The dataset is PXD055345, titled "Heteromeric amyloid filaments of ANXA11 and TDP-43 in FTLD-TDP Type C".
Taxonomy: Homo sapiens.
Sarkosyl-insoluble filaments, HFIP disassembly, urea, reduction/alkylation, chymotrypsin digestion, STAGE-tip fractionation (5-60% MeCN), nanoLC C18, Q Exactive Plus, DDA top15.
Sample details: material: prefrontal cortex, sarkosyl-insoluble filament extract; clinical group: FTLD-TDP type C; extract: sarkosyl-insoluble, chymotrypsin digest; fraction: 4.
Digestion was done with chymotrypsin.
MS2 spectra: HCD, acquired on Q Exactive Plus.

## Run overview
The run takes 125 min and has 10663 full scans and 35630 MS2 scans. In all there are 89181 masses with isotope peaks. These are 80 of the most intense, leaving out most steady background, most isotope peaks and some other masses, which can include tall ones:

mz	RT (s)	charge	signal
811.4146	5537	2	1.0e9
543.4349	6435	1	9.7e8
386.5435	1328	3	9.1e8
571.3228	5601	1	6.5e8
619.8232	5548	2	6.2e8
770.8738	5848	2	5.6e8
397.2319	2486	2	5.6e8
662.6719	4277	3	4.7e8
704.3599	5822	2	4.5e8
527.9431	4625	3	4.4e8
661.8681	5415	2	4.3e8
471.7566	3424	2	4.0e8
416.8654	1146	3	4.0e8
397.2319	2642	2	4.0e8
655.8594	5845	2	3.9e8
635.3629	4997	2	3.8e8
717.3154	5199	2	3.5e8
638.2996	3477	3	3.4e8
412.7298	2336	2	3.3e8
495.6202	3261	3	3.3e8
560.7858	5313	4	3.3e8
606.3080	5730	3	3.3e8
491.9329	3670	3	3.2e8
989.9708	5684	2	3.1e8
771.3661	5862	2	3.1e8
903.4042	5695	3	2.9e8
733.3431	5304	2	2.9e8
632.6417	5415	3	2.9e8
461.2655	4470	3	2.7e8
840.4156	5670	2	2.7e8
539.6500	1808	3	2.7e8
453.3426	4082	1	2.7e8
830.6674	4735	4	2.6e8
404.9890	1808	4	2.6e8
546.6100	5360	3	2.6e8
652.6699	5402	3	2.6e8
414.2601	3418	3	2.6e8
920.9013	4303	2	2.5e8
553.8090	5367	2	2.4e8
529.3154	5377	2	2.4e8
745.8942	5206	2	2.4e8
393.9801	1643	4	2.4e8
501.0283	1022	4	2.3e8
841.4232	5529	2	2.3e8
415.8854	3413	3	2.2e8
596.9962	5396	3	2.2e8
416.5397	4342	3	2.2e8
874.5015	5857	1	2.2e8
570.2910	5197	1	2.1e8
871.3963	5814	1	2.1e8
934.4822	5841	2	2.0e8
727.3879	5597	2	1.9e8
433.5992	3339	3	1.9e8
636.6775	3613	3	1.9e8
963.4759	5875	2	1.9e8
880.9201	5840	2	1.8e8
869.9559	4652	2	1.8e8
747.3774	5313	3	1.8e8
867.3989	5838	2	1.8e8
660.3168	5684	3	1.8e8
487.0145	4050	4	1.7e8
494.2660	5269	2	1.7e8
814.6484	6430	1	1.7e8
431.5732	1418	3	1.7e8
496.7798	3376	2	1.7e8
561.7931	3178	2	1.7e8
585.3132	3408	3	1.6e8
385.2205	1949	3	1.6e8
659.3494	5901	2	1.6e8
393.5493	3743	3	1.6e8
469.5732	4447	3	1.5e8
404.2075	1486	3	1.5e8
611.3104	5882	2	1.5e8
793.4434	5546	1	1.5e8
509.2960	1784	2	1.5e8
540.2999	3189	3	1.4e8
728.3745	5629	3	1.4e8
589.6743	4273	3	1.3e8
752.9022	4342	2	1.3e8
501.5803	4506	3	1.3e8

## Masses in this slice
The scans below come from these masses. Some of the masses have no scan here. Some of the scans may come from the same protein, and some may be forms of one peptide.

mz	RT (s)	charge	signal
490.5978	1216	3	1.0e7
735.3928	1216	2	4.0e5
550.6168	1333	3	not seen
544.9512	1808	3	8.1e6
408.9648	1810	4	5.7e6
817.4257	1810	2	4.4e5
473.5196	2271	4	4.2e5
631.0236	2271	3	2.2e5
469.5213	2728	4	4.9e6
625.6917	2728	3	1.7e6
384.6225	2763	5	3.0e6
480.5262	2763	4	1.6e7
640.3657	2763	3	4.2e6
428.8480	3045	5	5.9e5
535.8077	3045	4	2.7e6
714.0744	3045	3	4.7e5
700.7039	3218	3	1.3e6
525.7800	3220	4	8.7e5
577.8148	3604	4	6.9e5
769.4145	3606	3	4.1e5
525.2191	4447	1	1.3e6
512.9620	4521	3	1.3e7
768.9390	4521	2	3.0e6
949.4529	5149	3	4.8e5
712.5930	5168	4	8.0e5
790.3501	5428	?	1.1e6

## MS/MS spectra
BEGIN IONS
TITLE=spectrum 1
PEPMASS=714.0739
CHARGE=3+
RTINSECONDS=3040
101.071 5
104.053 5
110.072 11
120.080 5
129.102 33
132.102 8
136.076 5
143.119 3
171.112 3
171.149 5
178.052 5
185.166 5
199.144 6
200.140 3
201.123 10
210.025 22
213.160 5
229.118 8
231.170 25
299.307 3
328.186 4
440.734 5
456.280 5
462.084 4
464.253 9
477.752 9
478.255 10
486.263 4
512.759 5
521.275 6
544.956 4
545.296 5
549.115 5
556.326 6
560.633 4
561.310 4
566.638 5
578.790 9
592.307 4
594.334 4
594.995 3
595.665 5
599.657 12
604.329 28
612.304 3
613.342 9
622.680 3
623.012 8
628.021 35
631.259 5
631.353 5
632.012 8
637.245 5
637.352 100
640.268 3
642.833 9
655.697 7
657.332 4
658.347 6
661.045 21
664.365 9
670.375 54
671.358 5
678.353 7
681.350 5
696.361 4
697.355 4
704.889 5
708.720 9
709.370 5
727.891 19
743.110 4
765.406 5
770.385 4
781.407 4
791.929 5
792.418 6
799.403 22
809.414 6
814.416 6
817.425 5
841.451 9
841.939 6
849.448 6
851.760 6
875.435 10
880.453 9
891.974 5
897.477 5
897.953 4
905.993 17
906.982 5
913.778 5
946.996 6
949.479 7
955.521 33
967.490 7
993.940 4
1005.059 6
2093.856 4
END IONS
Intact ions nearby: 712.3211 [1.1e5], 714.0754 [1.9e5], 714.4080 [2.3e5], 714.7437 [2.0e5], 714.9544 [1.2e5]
Proposed sequence: RQKAEADKNDKAVKDLVVL (99%)
Source protein: Heat shock protein HSP 90-beta (HSP90AB1, P08238) (or a close relative)
Fragment assignments: immonium Q at 101.071 | y1 at 132.102 | y2-H2O at 213.160 | y2 at 231.170 | int(DLV) at 328.186 | int(VKDL) at 456.280 | b8^2 at 464.253 | int(KNDK) at 486.263 | b9-NH3^2 at 512.759 | b9^2 at 521.275 | b10^2 at 578.790 | b5 at 613.342 | b11^2 at 642.833 | b12^2 at 678.353 | b13^2 at 727.891 | b14^2 at 791.929 | b7 at 799.403 | b15^2 at 849.448 | b16-NH3^2 at 897.477 | b16^2 at 905.993 | b17^2 at 955.521 | b18^2 at 1005.059

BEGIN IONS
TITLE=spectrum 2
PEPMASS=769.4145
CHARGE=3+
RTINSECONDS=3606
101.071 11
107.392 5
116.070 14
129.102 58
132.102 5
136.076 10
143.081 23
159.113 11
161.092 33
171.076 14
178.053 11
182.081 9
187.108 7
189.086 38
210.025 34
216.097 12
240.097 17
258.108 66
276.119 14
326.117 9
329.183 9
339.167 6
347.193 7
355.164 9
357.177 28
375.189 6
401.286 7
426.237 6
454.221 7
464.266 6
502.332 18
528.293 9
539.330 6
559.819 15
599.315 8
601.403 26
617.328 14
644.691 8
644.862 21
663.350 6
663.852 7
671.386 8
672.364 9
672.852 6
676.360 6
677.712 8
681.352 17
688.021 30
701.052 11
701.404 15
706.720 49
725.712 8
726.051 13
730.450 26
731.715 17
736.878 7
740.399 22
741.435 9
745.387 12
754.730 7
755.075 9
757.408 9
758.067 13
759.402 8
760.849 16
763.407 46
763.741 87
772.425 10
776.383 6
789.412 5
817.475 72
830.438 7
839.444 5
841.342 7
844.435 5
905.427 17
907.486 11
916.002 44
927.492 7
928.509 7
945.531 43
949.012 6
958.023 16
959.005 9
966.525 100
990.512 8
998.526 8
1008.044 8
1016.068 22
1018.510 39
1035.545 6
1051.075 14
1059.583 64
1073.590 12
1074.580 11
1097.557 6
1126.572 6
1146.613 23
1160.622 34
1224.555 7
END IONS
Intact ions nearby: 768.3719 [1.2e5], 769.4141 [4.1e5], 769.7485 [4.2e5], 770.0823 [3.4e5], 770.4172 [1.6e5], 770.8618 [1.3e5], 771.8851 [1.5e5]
Proposed sequence: STSVTGSREIKSQQSEVTRIL (99%)
Source protein: SH3 domain-binding glutamic acid-rich-like protein 3 (SH3BGRL3, Q9H299)
Fragment assignments: immonium Q at 101.071 | y1 at 132.102 | int(SV-CO) at 159.113 | a2 at 161.092 | b2-H2O at 171.076 | int(SV) at 187.108 | b2 at 189.086 | int(SQ) at 216.097 | b3-H2O at 258.108 | b3 at 276.119 | a4 at 347.193 | b4-H2O at 357.177 | b4 at 375.189 | y3 at 401.286 | y8-H2O^2 at 464.266 | y4 at 502.332 | y9-H2O^2 at 528.293 | y5 at 601.403 | b12^2 at 617.328 | y11^2 at 644.862 | y18^3 at 677.712 | b13^2 at 681.352 | y12^2 at 701.404 | y19^3 at 706.720 | y6 at 730.450 | b14-NH3^2 at 736.878 | y20^3 at 740.399 | b14^2 at 745.387 | y13-NH3^2 at 757.408 | precursor-H2O^3 at 763.407 | precursor-NH3^3 at 763.741 | b8 at 776.383 | y7 at 817.475 | b9 at 905.427 | y16-NH3^2 at 907.486 | y16^2 at 916.002 | y8-NH3 at 928.509 | y8 at 945.531 | y17-NH3^2 at 958.023 | y17^2 at 966.525 | a10 at 990.512 | y18^2 at 1016.068 | b10 at 1018.510 | y19-NH3^2 at 1051.075 | y19^2 at 1059.583 | y9 at 1073.590 | b11 at 1146.613 | y10 at 1160.622

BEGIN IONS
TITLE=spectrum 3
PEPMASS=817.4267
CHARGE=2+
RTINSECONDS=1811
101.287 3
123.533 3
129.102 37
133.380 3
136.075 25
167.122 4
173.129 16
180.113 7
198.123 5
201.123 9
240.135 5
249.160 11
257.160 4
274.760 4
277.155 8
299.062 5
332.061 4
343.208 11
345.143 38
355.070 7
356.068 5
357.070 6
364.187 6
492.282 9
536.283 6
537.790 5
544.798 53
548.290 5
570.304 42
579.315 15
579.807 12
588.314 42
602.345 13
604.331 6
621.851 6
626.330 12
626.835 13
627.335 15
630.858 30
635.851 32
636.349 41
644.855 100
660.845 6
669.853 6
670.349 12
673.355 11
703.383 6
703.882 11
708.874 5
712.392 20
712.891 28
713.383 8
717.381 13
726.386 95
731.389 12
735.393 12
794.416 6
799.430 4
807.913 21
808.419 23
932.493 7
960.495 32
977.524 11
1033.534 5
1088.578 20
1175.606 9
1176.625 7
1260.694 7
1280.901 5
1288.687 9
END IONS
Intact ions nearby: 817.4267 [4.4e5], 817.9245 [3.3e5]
Proposed sequence: VSRMKETQKSIYY with an M+1 precursor (99%)
Source protein: Heat shock protein HSP 90-beta (HSP90AB1, P08238)
Fragment assignments: immonium Y at 136.075 | int(SI-CO) at 173.129 | int(SI) at 201.123 | int(IY-CO) at 249.160 | int(QK) at 257.160 | int(IY) at 277.155 | b3 at 343.208 | y2 at 345.143 | int(SIY) at 364.187 | int(KSIY) at 492.282 | b9-NH3^2 at 536.283 | b9^2 at 544.798 | b10-H2O^2 at 579.315 | b10^2 at 588.314 | b5 at 602.345 | b11-H2O^2 at 635.851 | b11-NH3^2 at 636.349 | b11^2 at 644.855 | y5 at 673.355 | b6-H2O at 713.383 | b12-H2O^2 at 717.381 | b12^2 at 726.386 | b6 at 731.389 | precursor-H2O^2 at 807.913 | precursor-NH3^2 at 808.419 | a8 at 932.493 | b8 at 960.495 | b9 at 1088.578

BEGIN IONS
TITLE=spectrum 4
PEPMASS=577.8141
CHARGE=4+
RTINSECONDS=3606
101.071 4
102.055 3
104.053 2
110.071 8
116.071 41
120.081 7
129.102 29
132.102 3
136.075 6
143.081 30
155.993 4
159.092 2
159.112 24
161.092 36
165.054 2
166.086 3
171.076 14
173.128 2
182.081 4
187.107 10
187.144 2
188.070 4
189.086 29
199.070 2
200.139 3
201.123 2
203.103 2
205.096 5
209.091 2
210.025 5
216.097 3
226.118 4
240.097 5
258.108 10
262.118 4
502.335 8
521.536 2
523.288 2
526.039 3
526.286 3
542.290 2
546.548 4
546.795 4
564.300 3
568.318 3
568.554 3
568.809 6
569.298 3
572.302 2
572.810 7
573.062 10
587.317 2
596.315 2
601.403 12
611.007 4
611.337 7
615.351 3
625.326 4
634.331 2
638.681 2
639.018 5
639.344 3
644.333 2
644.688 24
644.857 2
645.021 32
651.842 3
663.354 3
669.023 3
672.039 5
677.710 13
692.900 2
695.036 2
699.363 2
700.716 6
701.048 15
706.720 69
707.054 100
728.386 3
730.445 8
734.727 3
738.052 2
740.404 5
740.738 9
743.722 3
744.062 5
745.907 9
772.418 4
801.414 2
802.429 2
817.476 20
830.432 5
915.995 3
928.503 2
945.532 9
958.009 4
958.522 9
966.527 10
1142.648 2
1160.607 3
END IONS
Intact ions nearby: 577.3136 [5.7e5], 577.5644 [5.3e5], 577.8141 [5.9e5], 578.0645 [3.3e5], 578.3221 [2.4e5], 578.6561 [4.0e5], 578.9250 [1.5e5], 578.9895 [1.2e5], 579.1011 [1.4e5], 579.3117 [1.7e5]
Proposed sequence: STSVTGSREIKSQQSEVTRIL with an M+2 precursor (99%)
Source protein: SH3 domain-binding glutamic acid-rich-like protein 3 (SH3BGRL3, Q9H299)
Fragment assignments: immonium Q at 101.071 | immonium E at 102.055 | y1 at 132.102 | a2 at 161.092 | b2-H2O at 171.076 | b2 at 189.086 | b3-H2O at 258.108 | y4 at 502.335 | y10-NH3^2 at 572.302 | precursor-H2O^4 at 572.810 | precursor-H2O^4 13C at 573.062 | y5 at 601.403 | y16^3 at 611.007 | y16^3 13C at 611.337 | y17^3 at 644.688 | y11^2 at 644.857 | y17^3 13C at 645.021 | y18^3 at 677.710 | y19^3 at 706.720 | y19^3 13C at 707.054 | y6 at 730.445 | y20^3 at 740.404 | y20^3 13C at 740.738 | y7 at 817.476 | y16^2 at 915.995 | y8-NH3 at 928.503 | y8 at 945.532 | y17-NH3^2 at 958.009 | y17^2 at 966.527

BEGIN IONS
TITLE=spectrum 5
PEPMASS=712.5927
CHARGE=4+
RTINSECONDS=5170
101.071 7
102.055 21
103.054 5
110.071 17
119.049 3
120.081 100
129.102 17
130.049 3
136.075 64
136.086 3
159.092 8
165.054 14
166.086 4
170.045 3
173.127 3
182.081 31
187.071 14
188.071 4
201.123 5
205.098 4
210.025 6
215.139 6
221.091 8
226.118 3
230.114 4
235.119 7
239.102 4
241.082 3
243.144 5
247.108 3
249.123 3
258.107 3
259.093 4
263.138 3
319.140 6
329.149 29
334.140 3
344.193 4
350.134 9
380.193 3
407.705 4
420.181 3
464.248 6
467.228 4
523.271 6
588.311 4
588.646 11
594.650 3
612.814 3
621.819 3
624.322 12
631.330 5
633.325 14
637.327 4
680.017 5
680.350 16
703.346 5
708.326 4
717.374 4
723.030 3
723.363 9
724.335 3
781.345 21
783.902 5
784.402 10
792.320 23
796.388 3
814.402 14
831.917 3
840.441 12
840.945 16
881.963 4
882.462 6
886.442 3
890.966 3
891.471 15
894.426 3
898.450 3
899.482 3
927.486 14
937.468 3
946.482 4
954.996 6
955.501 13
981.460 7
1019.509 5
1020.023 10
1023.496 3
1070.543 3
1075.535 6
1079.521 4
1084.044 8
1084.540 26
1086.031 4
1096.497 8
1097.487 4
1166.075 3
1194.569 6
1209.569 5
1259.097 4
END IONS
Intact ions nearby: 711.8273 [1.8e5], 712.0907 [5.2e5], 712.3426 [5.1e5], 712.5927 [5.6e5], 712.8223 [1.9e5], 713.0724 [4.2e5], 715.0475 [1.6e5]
Proposed sequence: NKTKPIWTRNPDDITQEEYGEFY with an M+3 precursor (95%)
Source protein: Heat shock protein HSP 90-beta (HSP90AB1, P08238)
Fragment assignments: immonium Q at 101.071 | immonium E at 102.055 | immonium F at 120.081 | immonium Y at 136.075 | immonium W at 159.092 | y1 at 182.081 | b2-NH3 at 226.118 | b2 at 243.144 | y2 at 329.149 | int(GEF) at 334.140 | b3 at 344.193 | int(EYG) at 350.134 | b17^3 at 680.017 | b17^3 13C at 680.350 | b12-H2O^2 at 717.374 | b18^3 at 723.030 | b18^3 13C at 723.363 | b13^2 at 783.902 | b13^2 13C at 784.402 | b20^3 at 796.388 | b14^2 at 840.441 | b14^2 13C at 840.945 | b15-H2O^2 at 881.963 | b15-NH3^2 at 882.462 | b15^2 at 890.966 | b15^2 13C at 891.471 | b16-NH3^2 at 946.482 | b16^2 at 954.996 | b16^2 13C at 955.501 | b17^2 at 1019.509 | b18-NH3^2 at 1075.535 | b18^2 at 1084.044 | b18^2 13C at 1084.540

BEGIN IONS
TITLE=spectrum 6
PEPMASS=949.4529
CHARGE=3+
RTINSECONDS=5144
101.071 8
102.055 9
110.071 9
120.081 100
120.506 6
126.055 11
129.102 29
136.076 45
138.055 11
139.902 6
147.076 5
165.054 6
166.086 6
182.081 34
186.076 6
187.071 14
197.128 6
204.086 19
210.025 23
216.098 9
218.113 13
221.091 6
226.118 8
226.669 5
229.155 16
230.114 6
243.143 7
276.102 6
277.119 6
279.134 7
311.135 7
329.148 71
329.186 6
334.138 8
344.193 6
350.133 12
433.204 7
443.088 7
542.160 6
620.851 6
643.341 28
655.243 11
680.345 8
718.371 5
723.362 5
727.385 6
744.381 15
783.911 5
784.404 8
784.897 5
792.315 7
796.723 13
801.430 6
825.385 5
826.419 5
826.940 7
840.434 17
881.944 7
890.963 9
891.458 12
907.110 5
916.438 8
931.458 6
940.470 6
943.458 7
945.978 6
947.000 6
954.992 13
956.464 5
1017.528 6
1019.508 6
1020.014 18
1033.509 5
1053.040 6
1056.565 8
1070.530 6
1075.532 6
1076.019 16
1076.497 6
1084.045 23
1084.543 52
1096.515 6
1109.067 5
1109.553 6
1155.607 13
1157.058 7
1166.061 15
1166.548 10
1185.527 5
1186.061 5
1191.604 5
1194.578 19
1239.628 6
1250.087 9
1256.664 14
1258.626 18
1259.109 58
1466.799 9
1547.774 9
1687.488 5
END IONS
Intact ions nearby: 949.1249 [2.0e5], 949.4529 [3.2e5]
Proposed sequence: NKTKPIWTRN[+0.9840]PDDITQEEYGEFY with an M+1 precursor (50%) / NKTKPIWTRNPDDITQ[+0.9840]EEYGEFY with an M+1 precursor (35%)
Source protein: Heat shock protein HSP 90-beta (HSP90AB1, P08238)
Fragment assignments for the leading candidate: immonium Q at 101.071 | immonium E at 102.055 | immonium F at 120.081 | immonium Y at 136.076 | y1 at 182.081 | int(GE) at 187.071 | int(YG) at 221.091 | b2-NH3 at 226.118 | int(TQ) at 230.114 | b2 at 243.143 | int(EF) at 277.119 | y2 at 329.148 | int(GEF) at 334.138 | b3 at 344.193 | int(EYG) at 350.133 | b10^2 at 620.851 | b12-NH3^2 at 718.371 | b13^2 at 784.404 | b15^2 at 891.458 | precursor-NH3^3 at 943.458 | b17^2 at 1020.014 | b18-H2O^2 at 1075.532 | b18-NH3^2 at 1076.019 | b18^2 at 1084.543 | b19-H2O^2 at 1157.058 | b19^2 at 1166.061 | b20-NH3^2 at 1186.061 | b20^2 at 1194.578 | b21-H2O^2 at 1250.087 | b21^2 at 1259.109

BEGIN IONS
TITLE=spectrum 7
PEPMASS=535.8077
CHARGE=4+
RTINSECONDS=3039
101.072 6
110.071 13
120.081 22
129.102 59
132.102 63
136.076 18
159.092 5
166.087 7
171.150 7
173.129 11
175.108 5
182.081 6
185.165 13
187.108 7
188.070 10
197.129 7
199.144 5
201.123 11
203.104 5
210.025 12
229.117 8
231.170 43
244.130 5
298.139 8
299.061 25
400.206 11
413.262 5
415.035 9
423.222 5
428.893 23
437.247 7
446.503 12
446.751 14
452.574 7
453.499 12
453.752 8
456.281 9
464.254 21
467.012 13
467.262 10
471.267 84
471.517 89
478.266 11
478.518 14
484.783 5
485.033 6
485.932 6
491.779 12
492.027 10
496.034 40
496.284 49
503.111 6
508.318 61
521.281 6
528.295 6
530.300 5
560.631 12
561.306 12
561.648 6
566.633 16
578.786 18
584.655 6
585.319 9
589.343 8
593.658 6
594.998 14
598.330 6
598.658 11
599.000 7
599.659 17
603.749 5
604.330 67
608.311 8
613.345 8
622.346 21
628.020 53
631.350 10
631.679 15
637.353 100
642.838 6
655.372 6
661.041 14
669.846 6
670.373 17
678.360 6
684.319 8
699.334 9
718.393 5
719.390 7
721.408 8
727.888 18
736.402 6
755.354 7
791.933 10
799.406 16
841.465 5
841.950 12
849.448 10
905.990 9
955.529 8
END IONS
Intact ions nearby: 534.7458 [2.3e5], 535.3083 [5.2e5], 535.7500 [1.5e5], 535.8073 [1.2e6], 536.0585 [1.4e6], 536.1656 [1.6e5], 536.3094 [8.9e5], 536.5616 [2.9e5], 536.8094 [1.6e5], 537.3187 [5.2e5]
The same neutral mass as scan 1, in a different charge state and at about the same time. Recurring here: scan 1's b12^2, b13^2, b14^2, b15^2, b16^2, b17^2, y1 and y2.
Proposed sequence: RQKAEADKNDKAVKDLVVL (99%)
Source protein: Heat shock protein HSP 90-beta (HSP90AB1, P08238) (or a close relative)
Fragment assignments: immonium Q at 101.072 | y1 at 132.102 | y2 at 231.170 | b7^2 at 400.206 | b3 at 413.262 | b11^3 at 428.893 | b12^3 at 452.574 | int(VKDL) at 456.281 | b8^2 at 464.254 | b9^2 at 521.281 | b14^3 at 528.295 | b15^3 at 566.633 | b10^2 at 578.786 | b16^3 at 604.330 | b5 at 613.345 | b17^3 at 637.353 | b11^2 at 642.838 | b12-NH3^2 at 669.846 | b18^3 at 670.373 | b12^2 at 678.360 | b13^2 at 727.888 | b14^2 at 791.933 | b7 at 799.406 | b15^2 at 849.448 | b16^2 at 905.990 | b17^2 at 955.529

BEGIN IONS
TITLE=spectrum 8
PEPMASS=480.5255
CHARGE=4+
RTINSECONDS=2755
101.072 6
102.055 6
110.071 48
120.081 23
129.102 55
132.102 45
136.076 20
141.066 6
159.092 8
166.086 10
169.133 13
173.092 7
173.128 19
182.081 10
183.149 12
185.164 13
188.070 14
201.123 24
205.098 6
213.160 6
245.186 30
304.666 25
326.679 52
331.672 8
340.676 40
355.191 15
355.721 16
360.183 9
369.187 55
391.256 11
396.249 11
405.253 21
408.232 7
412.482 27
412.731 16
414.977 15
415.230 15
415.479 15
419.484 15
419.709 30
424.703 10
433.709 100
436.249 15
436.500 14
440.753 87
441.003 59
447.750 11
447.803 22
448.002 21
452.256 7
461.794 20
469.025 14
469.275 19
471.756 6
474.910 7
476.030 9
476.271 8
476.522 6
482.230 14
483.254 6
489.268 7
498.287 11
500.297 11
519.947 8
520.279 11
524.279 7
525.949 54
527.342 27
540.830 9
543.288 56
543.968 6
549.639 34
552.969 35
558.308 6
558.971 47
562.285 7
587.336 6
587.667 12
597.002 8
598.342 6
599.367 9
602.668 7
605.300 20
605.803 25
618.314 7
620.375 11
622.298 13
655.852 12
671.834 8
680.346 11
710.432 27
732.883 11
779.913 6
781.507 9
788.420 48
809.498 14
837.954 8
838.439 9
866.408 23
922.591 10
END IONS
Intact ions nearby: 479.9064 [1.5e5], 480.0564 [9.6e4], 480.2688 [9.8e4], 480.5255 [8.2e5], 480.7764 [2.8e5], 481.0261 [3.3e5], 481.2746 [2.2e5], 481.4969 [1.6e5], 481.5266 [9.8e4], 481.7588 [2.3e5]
Proposed sequence: TVRADHGEPIGRGTKVIL (99%)
Source protein: Heat shock protein HSP 90-beta (HSP90AB1, P08238)
Fragment assignments: immonium E at 102.055 | immonium H at 110.071 | y1 at 132.102 | a2 at 173.128 | b2 at 201.123 | y2 at 245.186 | b6-H2O^2 at 331.672 | b6^2 at 340.676 | b7-H2O^2 at 360.183 | b7^2 at 369.187 | b8-H2O^2 at 424.703 | b8^2 at 433.709 | precursor-NH3^4 at 476.271 | precursor-NH3^4 13C at 476.522 | b9^2 at 482.230 | b14^3 at 483.254 | b15^3 at 525.949 | y10^2 at 527.342 | b5 at 543.288 | b16^3 at 558.971 | y12^2 at 620.375 | b6 at 680.346 | b15-NH3^2 at 779.913 | b15^2 at 788.420 | b16^2 at 837.954 | b8 at 866.408

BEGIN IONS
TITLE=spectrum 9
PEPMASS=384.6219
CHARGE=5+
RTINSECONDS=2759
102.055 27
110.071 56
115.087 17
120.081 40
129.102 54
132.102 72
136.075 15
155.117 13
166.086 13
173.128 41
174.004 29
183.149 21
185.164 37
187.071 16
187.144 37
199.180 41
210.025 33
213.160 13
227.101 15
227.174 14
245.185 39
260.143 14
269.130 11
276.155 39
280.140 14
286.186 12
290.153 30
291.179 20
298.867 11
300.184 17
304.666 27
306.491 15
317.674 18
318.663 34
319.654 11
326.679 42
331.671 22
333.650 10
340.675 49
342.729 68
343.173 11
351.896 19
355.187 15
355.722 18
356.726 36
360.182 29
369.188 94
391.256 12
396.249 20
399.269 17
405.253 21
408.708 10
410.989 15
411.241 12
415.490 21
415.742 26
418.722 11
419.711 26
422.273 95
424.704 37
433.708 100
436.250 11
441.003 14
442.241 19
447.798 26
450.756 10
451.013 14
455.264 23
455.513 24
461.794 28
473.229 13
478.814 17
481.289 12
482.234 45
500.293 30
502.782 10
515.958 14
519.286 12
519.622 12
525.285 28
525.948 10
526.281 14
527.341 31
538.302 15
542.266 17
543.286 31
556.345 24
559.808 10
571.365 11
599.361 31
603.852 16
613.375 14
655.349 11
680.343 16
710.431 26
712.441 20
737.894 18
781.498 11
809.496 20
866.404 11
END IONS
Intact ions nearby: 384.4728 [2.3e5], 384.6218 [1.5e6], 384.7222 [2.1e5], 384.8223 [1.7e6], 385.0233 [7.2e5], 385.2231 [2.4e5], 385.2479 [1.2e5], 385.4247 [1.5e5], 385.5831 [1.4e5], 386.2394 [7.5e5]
Same neutral mass as scan 8, at another charge and at about the same time. The peaks in common include that scan's b7^2, b8, b8^2, b9^2, b15^3, y1, y2 and y10^2.
Proposed sequence: TVRADHGEPIGRGTKVIL (99%)
Source protein: Heat shock protein HSP 90-beta (HSP90AB1, P08238)
Fragment assignments: immonium E at 102.055 | immonium H at 110.071 | y1 at 132.102 | a2 at 173.128 | y2-H2O at 227.174 | y2 at 245.185 | b6-H2O^2 at 331.671 | b6^2 at 340.675 | int(RAD) at 343.173 | y10^3 at 351.896 | b7-H2O^2 at 360.182 | b7^2 at 369.188 | y8^2 at 422.273 | b8-H2O^2 at 424.704 | b8^2 at 433.708 | int(VRAD) at 442.241 | b9-H2O^2 at 473.229 | y9^2 at 478.814 | int(PIGRG) at 481.289 | b9^2 at 482.234 | b15^3 at 525.948 | b15^3 13C at 526.281 | y10^2 at 527.341 | b5 at 543.286 | b6 at 680.343 | b8 at 866.404

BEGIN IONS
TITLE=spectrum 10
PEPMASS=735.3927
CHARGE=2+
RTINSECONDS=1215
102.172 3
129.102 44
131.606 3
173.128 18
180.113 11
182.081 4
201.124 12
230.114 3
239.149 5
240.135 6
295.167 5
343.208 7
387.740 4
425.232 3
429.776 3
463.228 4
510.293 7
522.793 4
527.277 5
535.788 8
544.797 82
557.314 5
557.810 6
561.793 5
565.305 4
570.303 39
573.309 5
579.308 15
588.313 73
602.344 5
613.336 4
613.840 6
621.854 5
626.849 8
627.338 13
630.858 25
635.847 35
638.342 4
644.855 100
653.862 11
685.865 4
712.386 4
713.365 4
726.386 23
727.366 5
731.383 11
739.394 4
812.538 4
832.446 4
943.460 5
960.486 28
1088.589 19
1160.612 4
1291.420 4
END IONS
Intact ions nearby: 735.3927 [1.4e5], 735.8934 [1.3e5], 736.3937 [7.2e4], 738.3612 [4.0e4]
Proposed sequence: VSRMKETQKSIY (99%)
Source protein: Heat shock protein HSP 90-beta (HSP90AB1, P08238)
Fragment assignments: int(SI-CO) at 173.128 | y1 at 182.081 | int(SI) at 201.124 | int(TQ) at 230.114 | y2 at 295.167 | b3 at 343.208 | y4 at 510.293 | b9-H2O^2 at 535.788 | b9^2 at 544.797 | b10-H2O^2 at 579.308 | b10^2 at 588.313 | b5 at 602.344 | b11-H2O^2 at 635.847 | y5 at 638.342 | b11^2 at 644.855 | y11^2 at 685.865 | precursor-H2O^2 at 726.386 | b6 at 731.383 | y6 at 739.394 | b8-NH3 at 943.460 | b8 at 960.486 | b9 at 1088.589

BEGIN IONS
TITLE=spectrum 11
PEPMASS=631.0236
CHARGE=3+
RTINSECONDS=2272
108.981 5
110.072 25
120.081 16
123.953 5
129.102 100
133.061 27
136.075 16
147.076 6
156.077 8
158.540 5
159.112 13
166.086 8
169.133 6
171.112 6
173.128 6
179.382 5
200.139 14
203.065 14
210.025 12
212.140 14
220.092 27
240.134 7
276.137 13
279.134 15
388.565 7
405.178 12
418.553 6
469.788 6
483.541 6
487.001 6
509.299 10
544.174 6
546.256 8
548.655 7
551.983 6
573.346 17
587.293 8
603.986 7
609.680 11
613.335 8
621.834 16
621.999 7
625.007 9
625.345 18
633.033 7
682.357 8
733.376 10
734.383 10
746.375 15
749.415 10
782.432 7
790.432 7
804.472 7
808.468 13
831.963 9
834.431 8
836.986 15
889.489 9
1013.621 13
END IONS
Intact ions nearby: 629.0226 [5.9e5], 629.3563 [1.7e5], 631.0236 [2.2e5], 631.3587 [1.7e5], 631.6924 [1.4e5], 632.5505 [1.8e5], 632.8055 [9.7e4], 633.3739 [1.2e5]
Proposed sequence: M[+15.9949]KEILDKKVEKVTISN (99%)
Source protein: Heat shock protein HSP 90-beta (HSP90AB1, P08238) (or a close relative)
Fragment assignments: y1 at 133.061 | y2-NH3 at 203.065 | b2-CH4SO at 212.140 | y2 at 220.092 | b2 at 276.137 | b3 at 405.178 | y9^2 at 509.299 | y10^2 at 573.346 | b5-H2O at 613.335 | precursor-NH3^3 at 625.345 | b6 at 746.375 | y7 at 790.432 | y14^2 at 808.468 | y8 at 889.489

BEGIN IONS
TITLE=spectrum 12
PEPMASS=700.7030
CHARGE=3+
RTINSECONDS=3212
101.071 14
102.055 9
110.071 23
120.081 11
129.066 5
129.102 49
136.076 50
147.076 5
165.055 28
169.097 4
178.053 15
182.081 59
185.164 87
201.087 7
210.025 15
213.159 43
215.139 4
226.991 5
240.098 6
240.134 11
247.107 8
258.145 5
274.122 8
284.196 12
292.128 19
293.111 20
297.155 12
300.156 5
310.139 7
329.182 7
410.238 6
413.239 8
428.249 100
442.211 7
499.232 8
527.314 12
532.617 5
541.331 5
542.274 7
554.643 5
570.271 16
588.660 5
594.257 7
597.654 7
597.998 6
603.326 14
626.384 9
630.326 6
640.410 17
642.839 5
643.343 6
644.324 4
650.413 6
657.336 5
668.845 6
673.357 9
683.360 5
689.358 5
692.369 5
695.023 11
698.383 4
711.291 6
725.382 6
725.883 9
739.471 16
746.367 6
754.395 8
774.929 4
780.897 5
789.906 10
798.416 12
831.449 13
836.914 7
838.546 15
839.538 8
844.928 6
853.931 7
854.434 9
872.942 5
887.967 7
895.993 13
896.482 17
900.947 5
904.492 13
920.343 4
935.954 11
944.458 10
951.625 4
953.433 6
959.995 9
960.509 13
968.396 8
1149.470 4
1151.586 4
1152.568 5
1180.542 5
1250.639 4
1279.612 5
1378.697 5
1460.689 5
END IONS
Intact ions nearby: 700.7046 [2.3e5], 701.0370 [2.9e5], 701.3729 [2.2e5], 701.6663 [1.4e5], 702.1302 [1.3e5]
Proposed sequence: LVAEKVVVITKHNDDEQY (99%)
Source protein: Heat shock protein HSP 90-beta (HSP90AB1, P08238)
Fragment assignments: immonium Q at 101.071 | immonium E at 102.055 | immonium H at 110.071 | immonium Y at 136.076 | y1 at 182.081 | a2 at 185.164 | b2 at 213.159 | b3 at 284.196 | y2-H2O at 292.128 | y2-NH3 at 293.111 | int(VAE) at 300.156 | y2 at 310.139 | int(AEK) at 329.182 | b4 at 413.239 | int(VAEK) at 428.249 | b5 at 541.331 | b6 at 640.410 | b12-H2O^2 at 650.413 | precursor-NH3^3 at 695.023 | b7 at 739.471 | b15^2 at 831.449 | b8 at 838.546 | b16^2 at 895.993 | y7 at 920.343 | y16-NH3^2 at 935.954 | y16^2 at 944.458 | b9 at 951.625 | y9 at 1149.470 | y12 at 1460.689

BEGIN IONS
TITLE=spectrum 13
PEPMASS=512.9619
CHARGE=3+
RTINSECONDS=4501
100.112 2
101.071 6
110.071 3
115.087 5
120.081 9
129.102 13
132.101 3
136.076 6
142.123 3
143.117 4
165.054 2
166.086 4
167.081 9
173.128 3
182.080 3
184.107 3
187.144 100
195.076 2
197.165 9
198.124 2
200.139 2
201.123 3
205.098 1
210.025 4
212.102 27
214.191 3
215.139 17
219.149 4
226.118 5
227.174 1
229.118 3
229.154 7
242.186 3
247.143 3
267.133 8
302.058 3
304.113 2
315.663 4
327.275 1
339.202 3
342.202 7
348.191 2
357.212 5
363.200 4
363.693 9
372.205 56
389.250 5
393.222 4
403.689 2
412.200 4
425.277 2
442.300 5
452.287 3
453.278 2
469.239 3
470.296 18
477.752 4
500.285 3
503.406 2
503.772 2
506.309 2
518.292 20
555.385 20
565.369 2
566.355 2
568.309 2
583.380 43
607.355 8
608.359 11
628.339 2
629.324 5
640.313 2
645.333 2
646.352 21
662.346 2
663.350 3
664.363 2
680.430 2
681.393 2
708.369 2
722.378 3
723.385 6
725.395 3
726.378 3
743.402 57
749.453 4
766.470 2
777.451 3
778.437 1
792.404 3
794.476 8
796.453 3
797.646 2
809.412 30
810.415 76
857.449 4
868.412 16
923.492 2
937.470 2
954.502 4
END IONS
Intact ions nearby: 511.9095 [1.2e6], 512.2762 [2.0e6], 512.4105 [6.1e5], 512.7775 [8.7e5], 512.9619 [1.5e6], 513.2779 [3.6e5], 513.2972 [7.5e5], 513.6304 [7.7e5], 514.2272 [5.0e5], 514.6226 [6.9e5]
Proposed sequence: KIDIIPNPQERTL (99%)
Source protein: Heat shock protein HSP 90-beta (HSP90AB1, P08238) (or a close relative)
Fragment assignments: immonium Q at 101.071 | y1 at 132.101 | a2 at 214.191 | y2-H2O at 215.139 | b2 at 242.186 | b3-H2O at 339.202 | int(IDI) at 342.202 | b3 at 357.212 | y6-H2O^2 at 363.200 | y6-NH3^2 at 363.693 | y6^2 at 372.205 | y3 at 389.250 | a4 at 442.300 | b4-H2O at 452.287 | y8-NH3^2 at 469.239 | b4 at 470.296 | y8^2 at 477.752 | y4-H2O at 500.285 | y4 at 518.292 | a5 at 555.385 | b5-H2O at 565.369 | b5-NH3 at 566.355 | b5 at 583.380 | y5-H2O at 628.339 | y5-NH3 at 629.324 | y5 at 646.352 | b6 at 680.430 | y6-H2O at 725.395 | y6-NH3 at 726.378 | y6 at 743.402 | b7-NH3 at 777.451 | b7 at 794.476 | y7 at 857.449 | y8-NH3 at 937.470 | y8 at 954.502

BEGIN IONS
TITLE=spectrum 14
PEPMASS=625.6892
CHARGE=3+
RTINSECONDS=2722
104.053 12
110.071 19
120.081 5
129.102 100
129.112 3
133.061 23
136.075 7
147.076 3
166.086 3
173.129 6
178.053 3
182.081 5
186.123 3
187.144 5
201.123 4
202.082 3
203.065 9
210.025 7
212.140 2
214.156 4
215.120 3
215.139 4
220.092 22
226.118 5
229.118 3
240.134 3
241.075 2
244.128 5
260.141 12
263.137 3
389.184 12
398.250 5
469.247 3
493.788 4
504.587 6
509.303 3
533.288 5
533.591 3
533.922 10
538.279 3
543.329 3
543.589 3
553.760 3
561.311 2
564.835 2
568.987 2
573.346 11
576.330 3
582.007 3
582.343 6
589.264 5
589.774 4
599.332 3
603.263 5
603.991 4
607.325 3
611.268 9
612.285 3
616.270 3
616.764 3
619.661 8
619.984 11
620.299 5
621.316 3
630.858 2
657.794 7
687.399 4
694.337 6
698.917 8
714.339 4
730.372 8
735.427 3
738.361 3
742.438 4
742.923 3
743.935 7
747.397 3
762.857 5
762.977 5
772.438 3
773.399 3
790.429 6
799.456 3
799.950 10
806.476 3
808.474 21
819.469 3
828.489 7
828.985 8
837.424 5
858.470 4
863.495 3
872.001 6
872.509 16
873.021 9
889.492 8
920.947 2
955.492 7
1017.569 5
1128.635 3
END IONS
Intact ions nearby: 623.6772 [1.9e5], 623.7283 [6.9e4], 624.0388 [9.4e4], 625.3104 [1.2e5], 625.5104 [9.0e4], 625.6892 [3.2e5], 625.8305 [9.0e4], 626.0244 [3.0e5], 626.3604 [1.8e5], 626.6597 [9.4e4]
Relative to scan 11, the neutral mass is about 16.00 Da lighter. Shared peaks include scan 11's y1, y2, y7, y8, y9^2, y10^2 and y14^2. Shifted by that mass: that scan's b2 to 260.141, b3 to 389.184, b6 to 730.372.
Proposed sequence: MKEILDKKVEKVTISN (99%)
Source protein: Heat shock protein HSP 90-beta (HSP90AB1, P08238) (or a close relative)
Fragment assignments: immonium M at 104.053 | y1 at 133.061 | y2-H2O at 202.082 | y2-NH3 at 203.065 | y2 at 220.092 | b2 at 260.141 | b3 at 389.184 | b8^2 at 493.788 | y9^2 at 509.303 | y5 at 533.288 | b9^2 at 543.329 | y10-NH3^2 at 564.835 | y10^2 at 573.346 | y15^3 at 582.007 | y15^3 13C at 582.343 | b10-NH3^2 at 599.332 | y11^2 at 630.858 | y12^2 at 687.399 | b6 at 730.372 | y13-NH3^2 at 735.427 | y13^2 at 743.935 | y7-NH3 at 773.399 | y7 at 790.429 | y14-H2O^2 at 799.456 | y14-NH3^2 at 799.950 | y14^2 at 808.474 | b14^2 at 828.489 | b14^2 13C at 828.985 | b7 at 858.470 | b15-NH3^2 at 863.495 | b15^2 at 872.001 | y15^2 at 872.509 | y8 at 889.492

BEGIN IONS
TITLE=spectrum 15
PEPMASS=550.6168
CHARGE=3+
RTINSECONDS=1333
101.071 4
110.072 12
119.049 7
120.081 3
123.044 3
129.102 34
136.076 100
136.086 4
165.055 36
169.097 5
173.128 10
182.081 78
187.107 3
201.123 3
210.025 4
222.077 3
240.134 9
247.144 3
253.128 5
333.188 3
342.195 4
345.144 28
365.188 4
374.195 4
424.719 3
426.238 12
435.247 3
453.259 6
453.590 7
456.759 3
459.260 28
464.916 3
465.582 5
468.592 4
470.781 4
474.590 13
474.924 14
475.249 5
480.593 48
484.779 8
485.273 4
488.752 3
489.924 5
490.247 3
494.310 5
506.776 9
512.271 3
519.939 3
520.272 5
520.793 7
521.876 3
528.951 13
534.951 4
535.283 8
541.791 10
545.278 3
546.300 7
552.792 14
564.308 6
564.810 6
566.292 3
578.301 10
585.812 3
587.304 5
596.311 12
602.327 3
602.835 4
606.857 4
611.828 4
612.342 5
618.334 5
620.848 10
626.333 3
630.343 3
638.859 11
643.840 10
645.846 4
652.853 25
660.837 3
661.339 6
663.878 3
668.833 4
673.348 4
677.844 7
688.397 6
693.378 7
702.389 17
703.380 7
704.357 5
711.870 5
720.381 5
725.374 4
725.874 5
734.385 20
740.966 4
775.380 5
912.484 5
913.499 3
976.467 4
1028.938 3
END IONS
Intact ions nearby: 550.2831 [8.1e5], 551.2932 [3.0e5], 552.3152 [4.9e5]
Proposed sequence: VSRM[+15.9949]KETQKSIYY with an M+1 precursor (99%)
Source protein: Heat shock protein HSP 90-beta (HSP90AB1, P08238)
Fragment assignments: immonium Q at 101.071 | immonium Y at 136.076 | b2-H2O at 169.097 | y1 at 182.081 | b2 at 187.107 | y2 at 345.144 | b6-H2O^2 at 365.188 | b6^2 at 374.195 | b7^2 at 424.719 | b8^2 at 488.752 | b4 at 490.247 | precursor-CH4SO^3 at 528.951 | b9^2 at 552.792 | b10-H2O^2 at 587.304 | b10^2 at 596.311 | b5 at 618.334 | b11-H2O^2 at 643.840 | b11^2 at 652.853 | y5 at 673.348 | b12-H2O^2 at 725.374 | b12-NH3^2 at 725.874 | b12^2 at 734.385 | y12^2 at 775.380 | b8-CH4SO at 912.484

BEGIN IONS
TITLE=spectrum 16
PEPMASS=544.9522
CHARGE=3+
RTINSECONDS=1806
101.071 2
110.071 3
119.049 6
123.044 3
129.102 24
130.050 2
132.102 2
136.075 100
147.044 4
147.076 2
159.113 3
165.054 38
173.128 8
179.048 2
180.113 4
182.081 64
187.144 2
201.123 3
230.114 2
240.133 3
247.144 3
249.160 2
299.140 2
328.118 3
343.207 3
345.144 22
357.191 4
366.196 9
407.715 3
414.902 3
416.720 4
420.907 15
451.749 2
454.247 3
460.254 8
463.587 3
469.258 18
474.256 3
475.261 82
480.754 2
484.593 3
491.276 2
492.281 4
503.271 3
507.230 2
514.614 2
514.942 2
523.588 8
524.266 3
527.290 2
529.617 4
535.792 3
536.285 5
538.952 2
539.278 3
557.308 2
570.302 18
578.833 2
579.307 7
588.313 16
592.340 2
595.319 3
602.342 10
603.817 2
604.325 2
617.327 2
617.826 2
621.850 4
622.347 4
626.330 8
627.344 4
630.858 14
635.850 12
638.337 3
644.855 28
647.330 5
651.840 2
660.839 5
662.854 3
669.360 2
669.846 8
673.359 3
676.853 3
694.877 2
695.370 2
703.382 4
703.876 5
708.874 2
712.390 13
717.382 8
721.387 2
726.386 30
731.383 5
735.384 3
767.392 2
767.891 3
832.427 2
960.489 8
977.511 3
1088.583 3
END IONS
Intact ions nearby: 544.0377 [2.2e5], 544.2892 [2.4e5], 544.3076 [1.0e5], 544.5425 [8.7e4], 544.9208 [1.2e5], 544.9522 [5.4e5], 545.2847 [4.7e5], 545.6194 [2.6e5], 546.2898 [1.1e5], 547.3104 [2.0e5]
Against scan 10, this peptide measures about 163.06 Da heavier. Shared peaks include that scan's b3, b5, b6, b8, b9, b10^2, b11^2 and y1. Shifted by that mass, divided by the ion's charge: scan 10's y4 to 673.359 (y5 here), y11^2 to 767.392 (y12^2 here).
Proposed sequence: VSRMKETQKSIYY (99%)
Source protein: Heat shock protein HSP 90-beta (HSP90AB1, P08238)
Fragment assignments: immonium Q at 101.071 | immonium Y at 136.075 | a2 at 159.113 | int(SI-CO) at 173.128 | y1 at 182.081 | int(SI) at 201.123 | int(TQ) at 230.114 | b3 at 343.207 | y2 at 345.144 | b6-H2O^2 at 357.191 | b6^2 at 366.196 | b7-H2O^2 at 407.715 | b7^2 at 416.720 | b8^2 at 480.754 | int(KSIY) at 492.281 | int(SRMK) at 503.271 | b9-H2O^2 at 535.792 | b9-NH3^2 at 536.285 | precursor-H2O^3 at 538.952 | precursor-NH3^3 at 539.278 | b10-H2O^2 at 579.307 | b10^2 at 588.313 | b5 at 602.342 | b11-H2O^2 at 635.850 | b11^2 at 644.855 | y5 at 673.359 | b12-H2O^2 at 717.382 | b12^2 at 726.386 | b6 at 731.383 | y12^2 at 767.392 | y12^2 13C at 767.891 | b7 at 832.427 | b8 at 960.489 | b9 at 1088.583

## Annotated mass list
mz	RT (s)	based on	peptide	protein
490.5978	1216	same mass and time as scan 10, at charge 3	VSRMKETQKSIY	HSP90AB1
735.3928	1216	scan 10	VSRMKETQKSIY	HSP90AB1
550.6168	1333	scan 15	VSRM[+15.9949]KETQKSIYY with an M+1 precursor	HSP90AB1
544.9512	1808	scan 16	VSRMKETQKSIYY	HSP90AB1
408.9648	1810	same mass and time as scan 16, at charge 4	VSRMKETQKSIYY	HSP90AB1
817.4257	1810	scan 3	VSRMKETQKSIYY with an M+1 precursor	HSP90AB1
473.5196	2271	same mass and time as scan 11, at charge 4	M[+15.9949]KEILDKKVEKVTISN	HSP90AB1 (or a close relative)
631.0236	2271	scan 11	M[+15.9949]KEILDKKVEKVTISN	HSP90AB1 (or a close relative)
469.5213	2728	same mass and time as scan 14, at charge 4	MKEILDKKVEKVTISN	HSP90AB1 (or a close relative)
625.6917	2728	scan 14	MKEILDKKVEKVTISN	HSP90AB1 (or a close relative)
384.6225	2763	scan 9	TVRADHGEPIGRGTKVIL	HSP90AB1
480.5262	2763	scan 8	TVRADHGEPIGRGTKVIL	HSP90AB1
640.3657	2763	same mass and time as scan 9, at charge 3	TVRADHGEPIGRGTKVIL	HSP90AB1
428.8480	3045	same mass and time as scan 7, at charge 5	RQKAEADKNDKAVKDLVVL	HSP90AB1 (or a close relative)
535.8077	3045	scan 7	RQKAEADKNDKAVKDLVVL	HSP90AB1 (or a close relative)
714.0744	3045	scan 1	RQKAEADKNDKAVKDLVVL	HSP90AB1 (or a close relative)
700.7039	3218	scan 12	LVAEKVVVITKHNDDEQY	HSP90AB1
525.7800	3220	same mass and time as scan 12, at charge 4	LVAEKVVVITKHNDDEQY	HSP90AB1
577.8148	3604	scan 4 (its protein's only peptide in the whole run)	STSVTGSREIKSQQSEVTRIL with an M+2 precursor	SH3BGRL3 (rests on one peptide)
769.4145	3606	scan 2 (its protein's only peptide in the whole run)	STSVTGSREIKSQQSEVTRIL	SH3BGRL3 (rests on one peptide)
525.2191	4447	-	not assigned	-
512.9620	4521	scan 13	KIDIIPNPQERTL	HSP90AB1 (or a close relative)
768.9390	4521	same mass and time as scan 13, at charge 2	KIDIIPNPQERTL	HSP90AB1 (or a close relative)
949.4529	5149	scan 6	NKTKPIWTRN[+0.9840]PDDITQEEYGEFY with an M+1 precursor (uncertain)	HSP90AB1
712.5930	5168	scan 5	NKTKPIWTRNPDDITQEEYGEFY with an M+3 precursor	HSP90AB1
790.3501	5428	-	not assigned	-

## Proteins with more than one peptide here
- Scans 1, 3, 5, 6, 7, 8, 9, 10, 11, 12, 13, 14, 15 and 16: 8 peptides of Heat shock protein HSP 90-beta (HSP90AB1, P08238). These scans cover residues 72-84, 138-155, 166-183, 283-305, 473-485, 567-582 and 639-657 of its 724 residues. 3 of the peptides could also come from a close relative.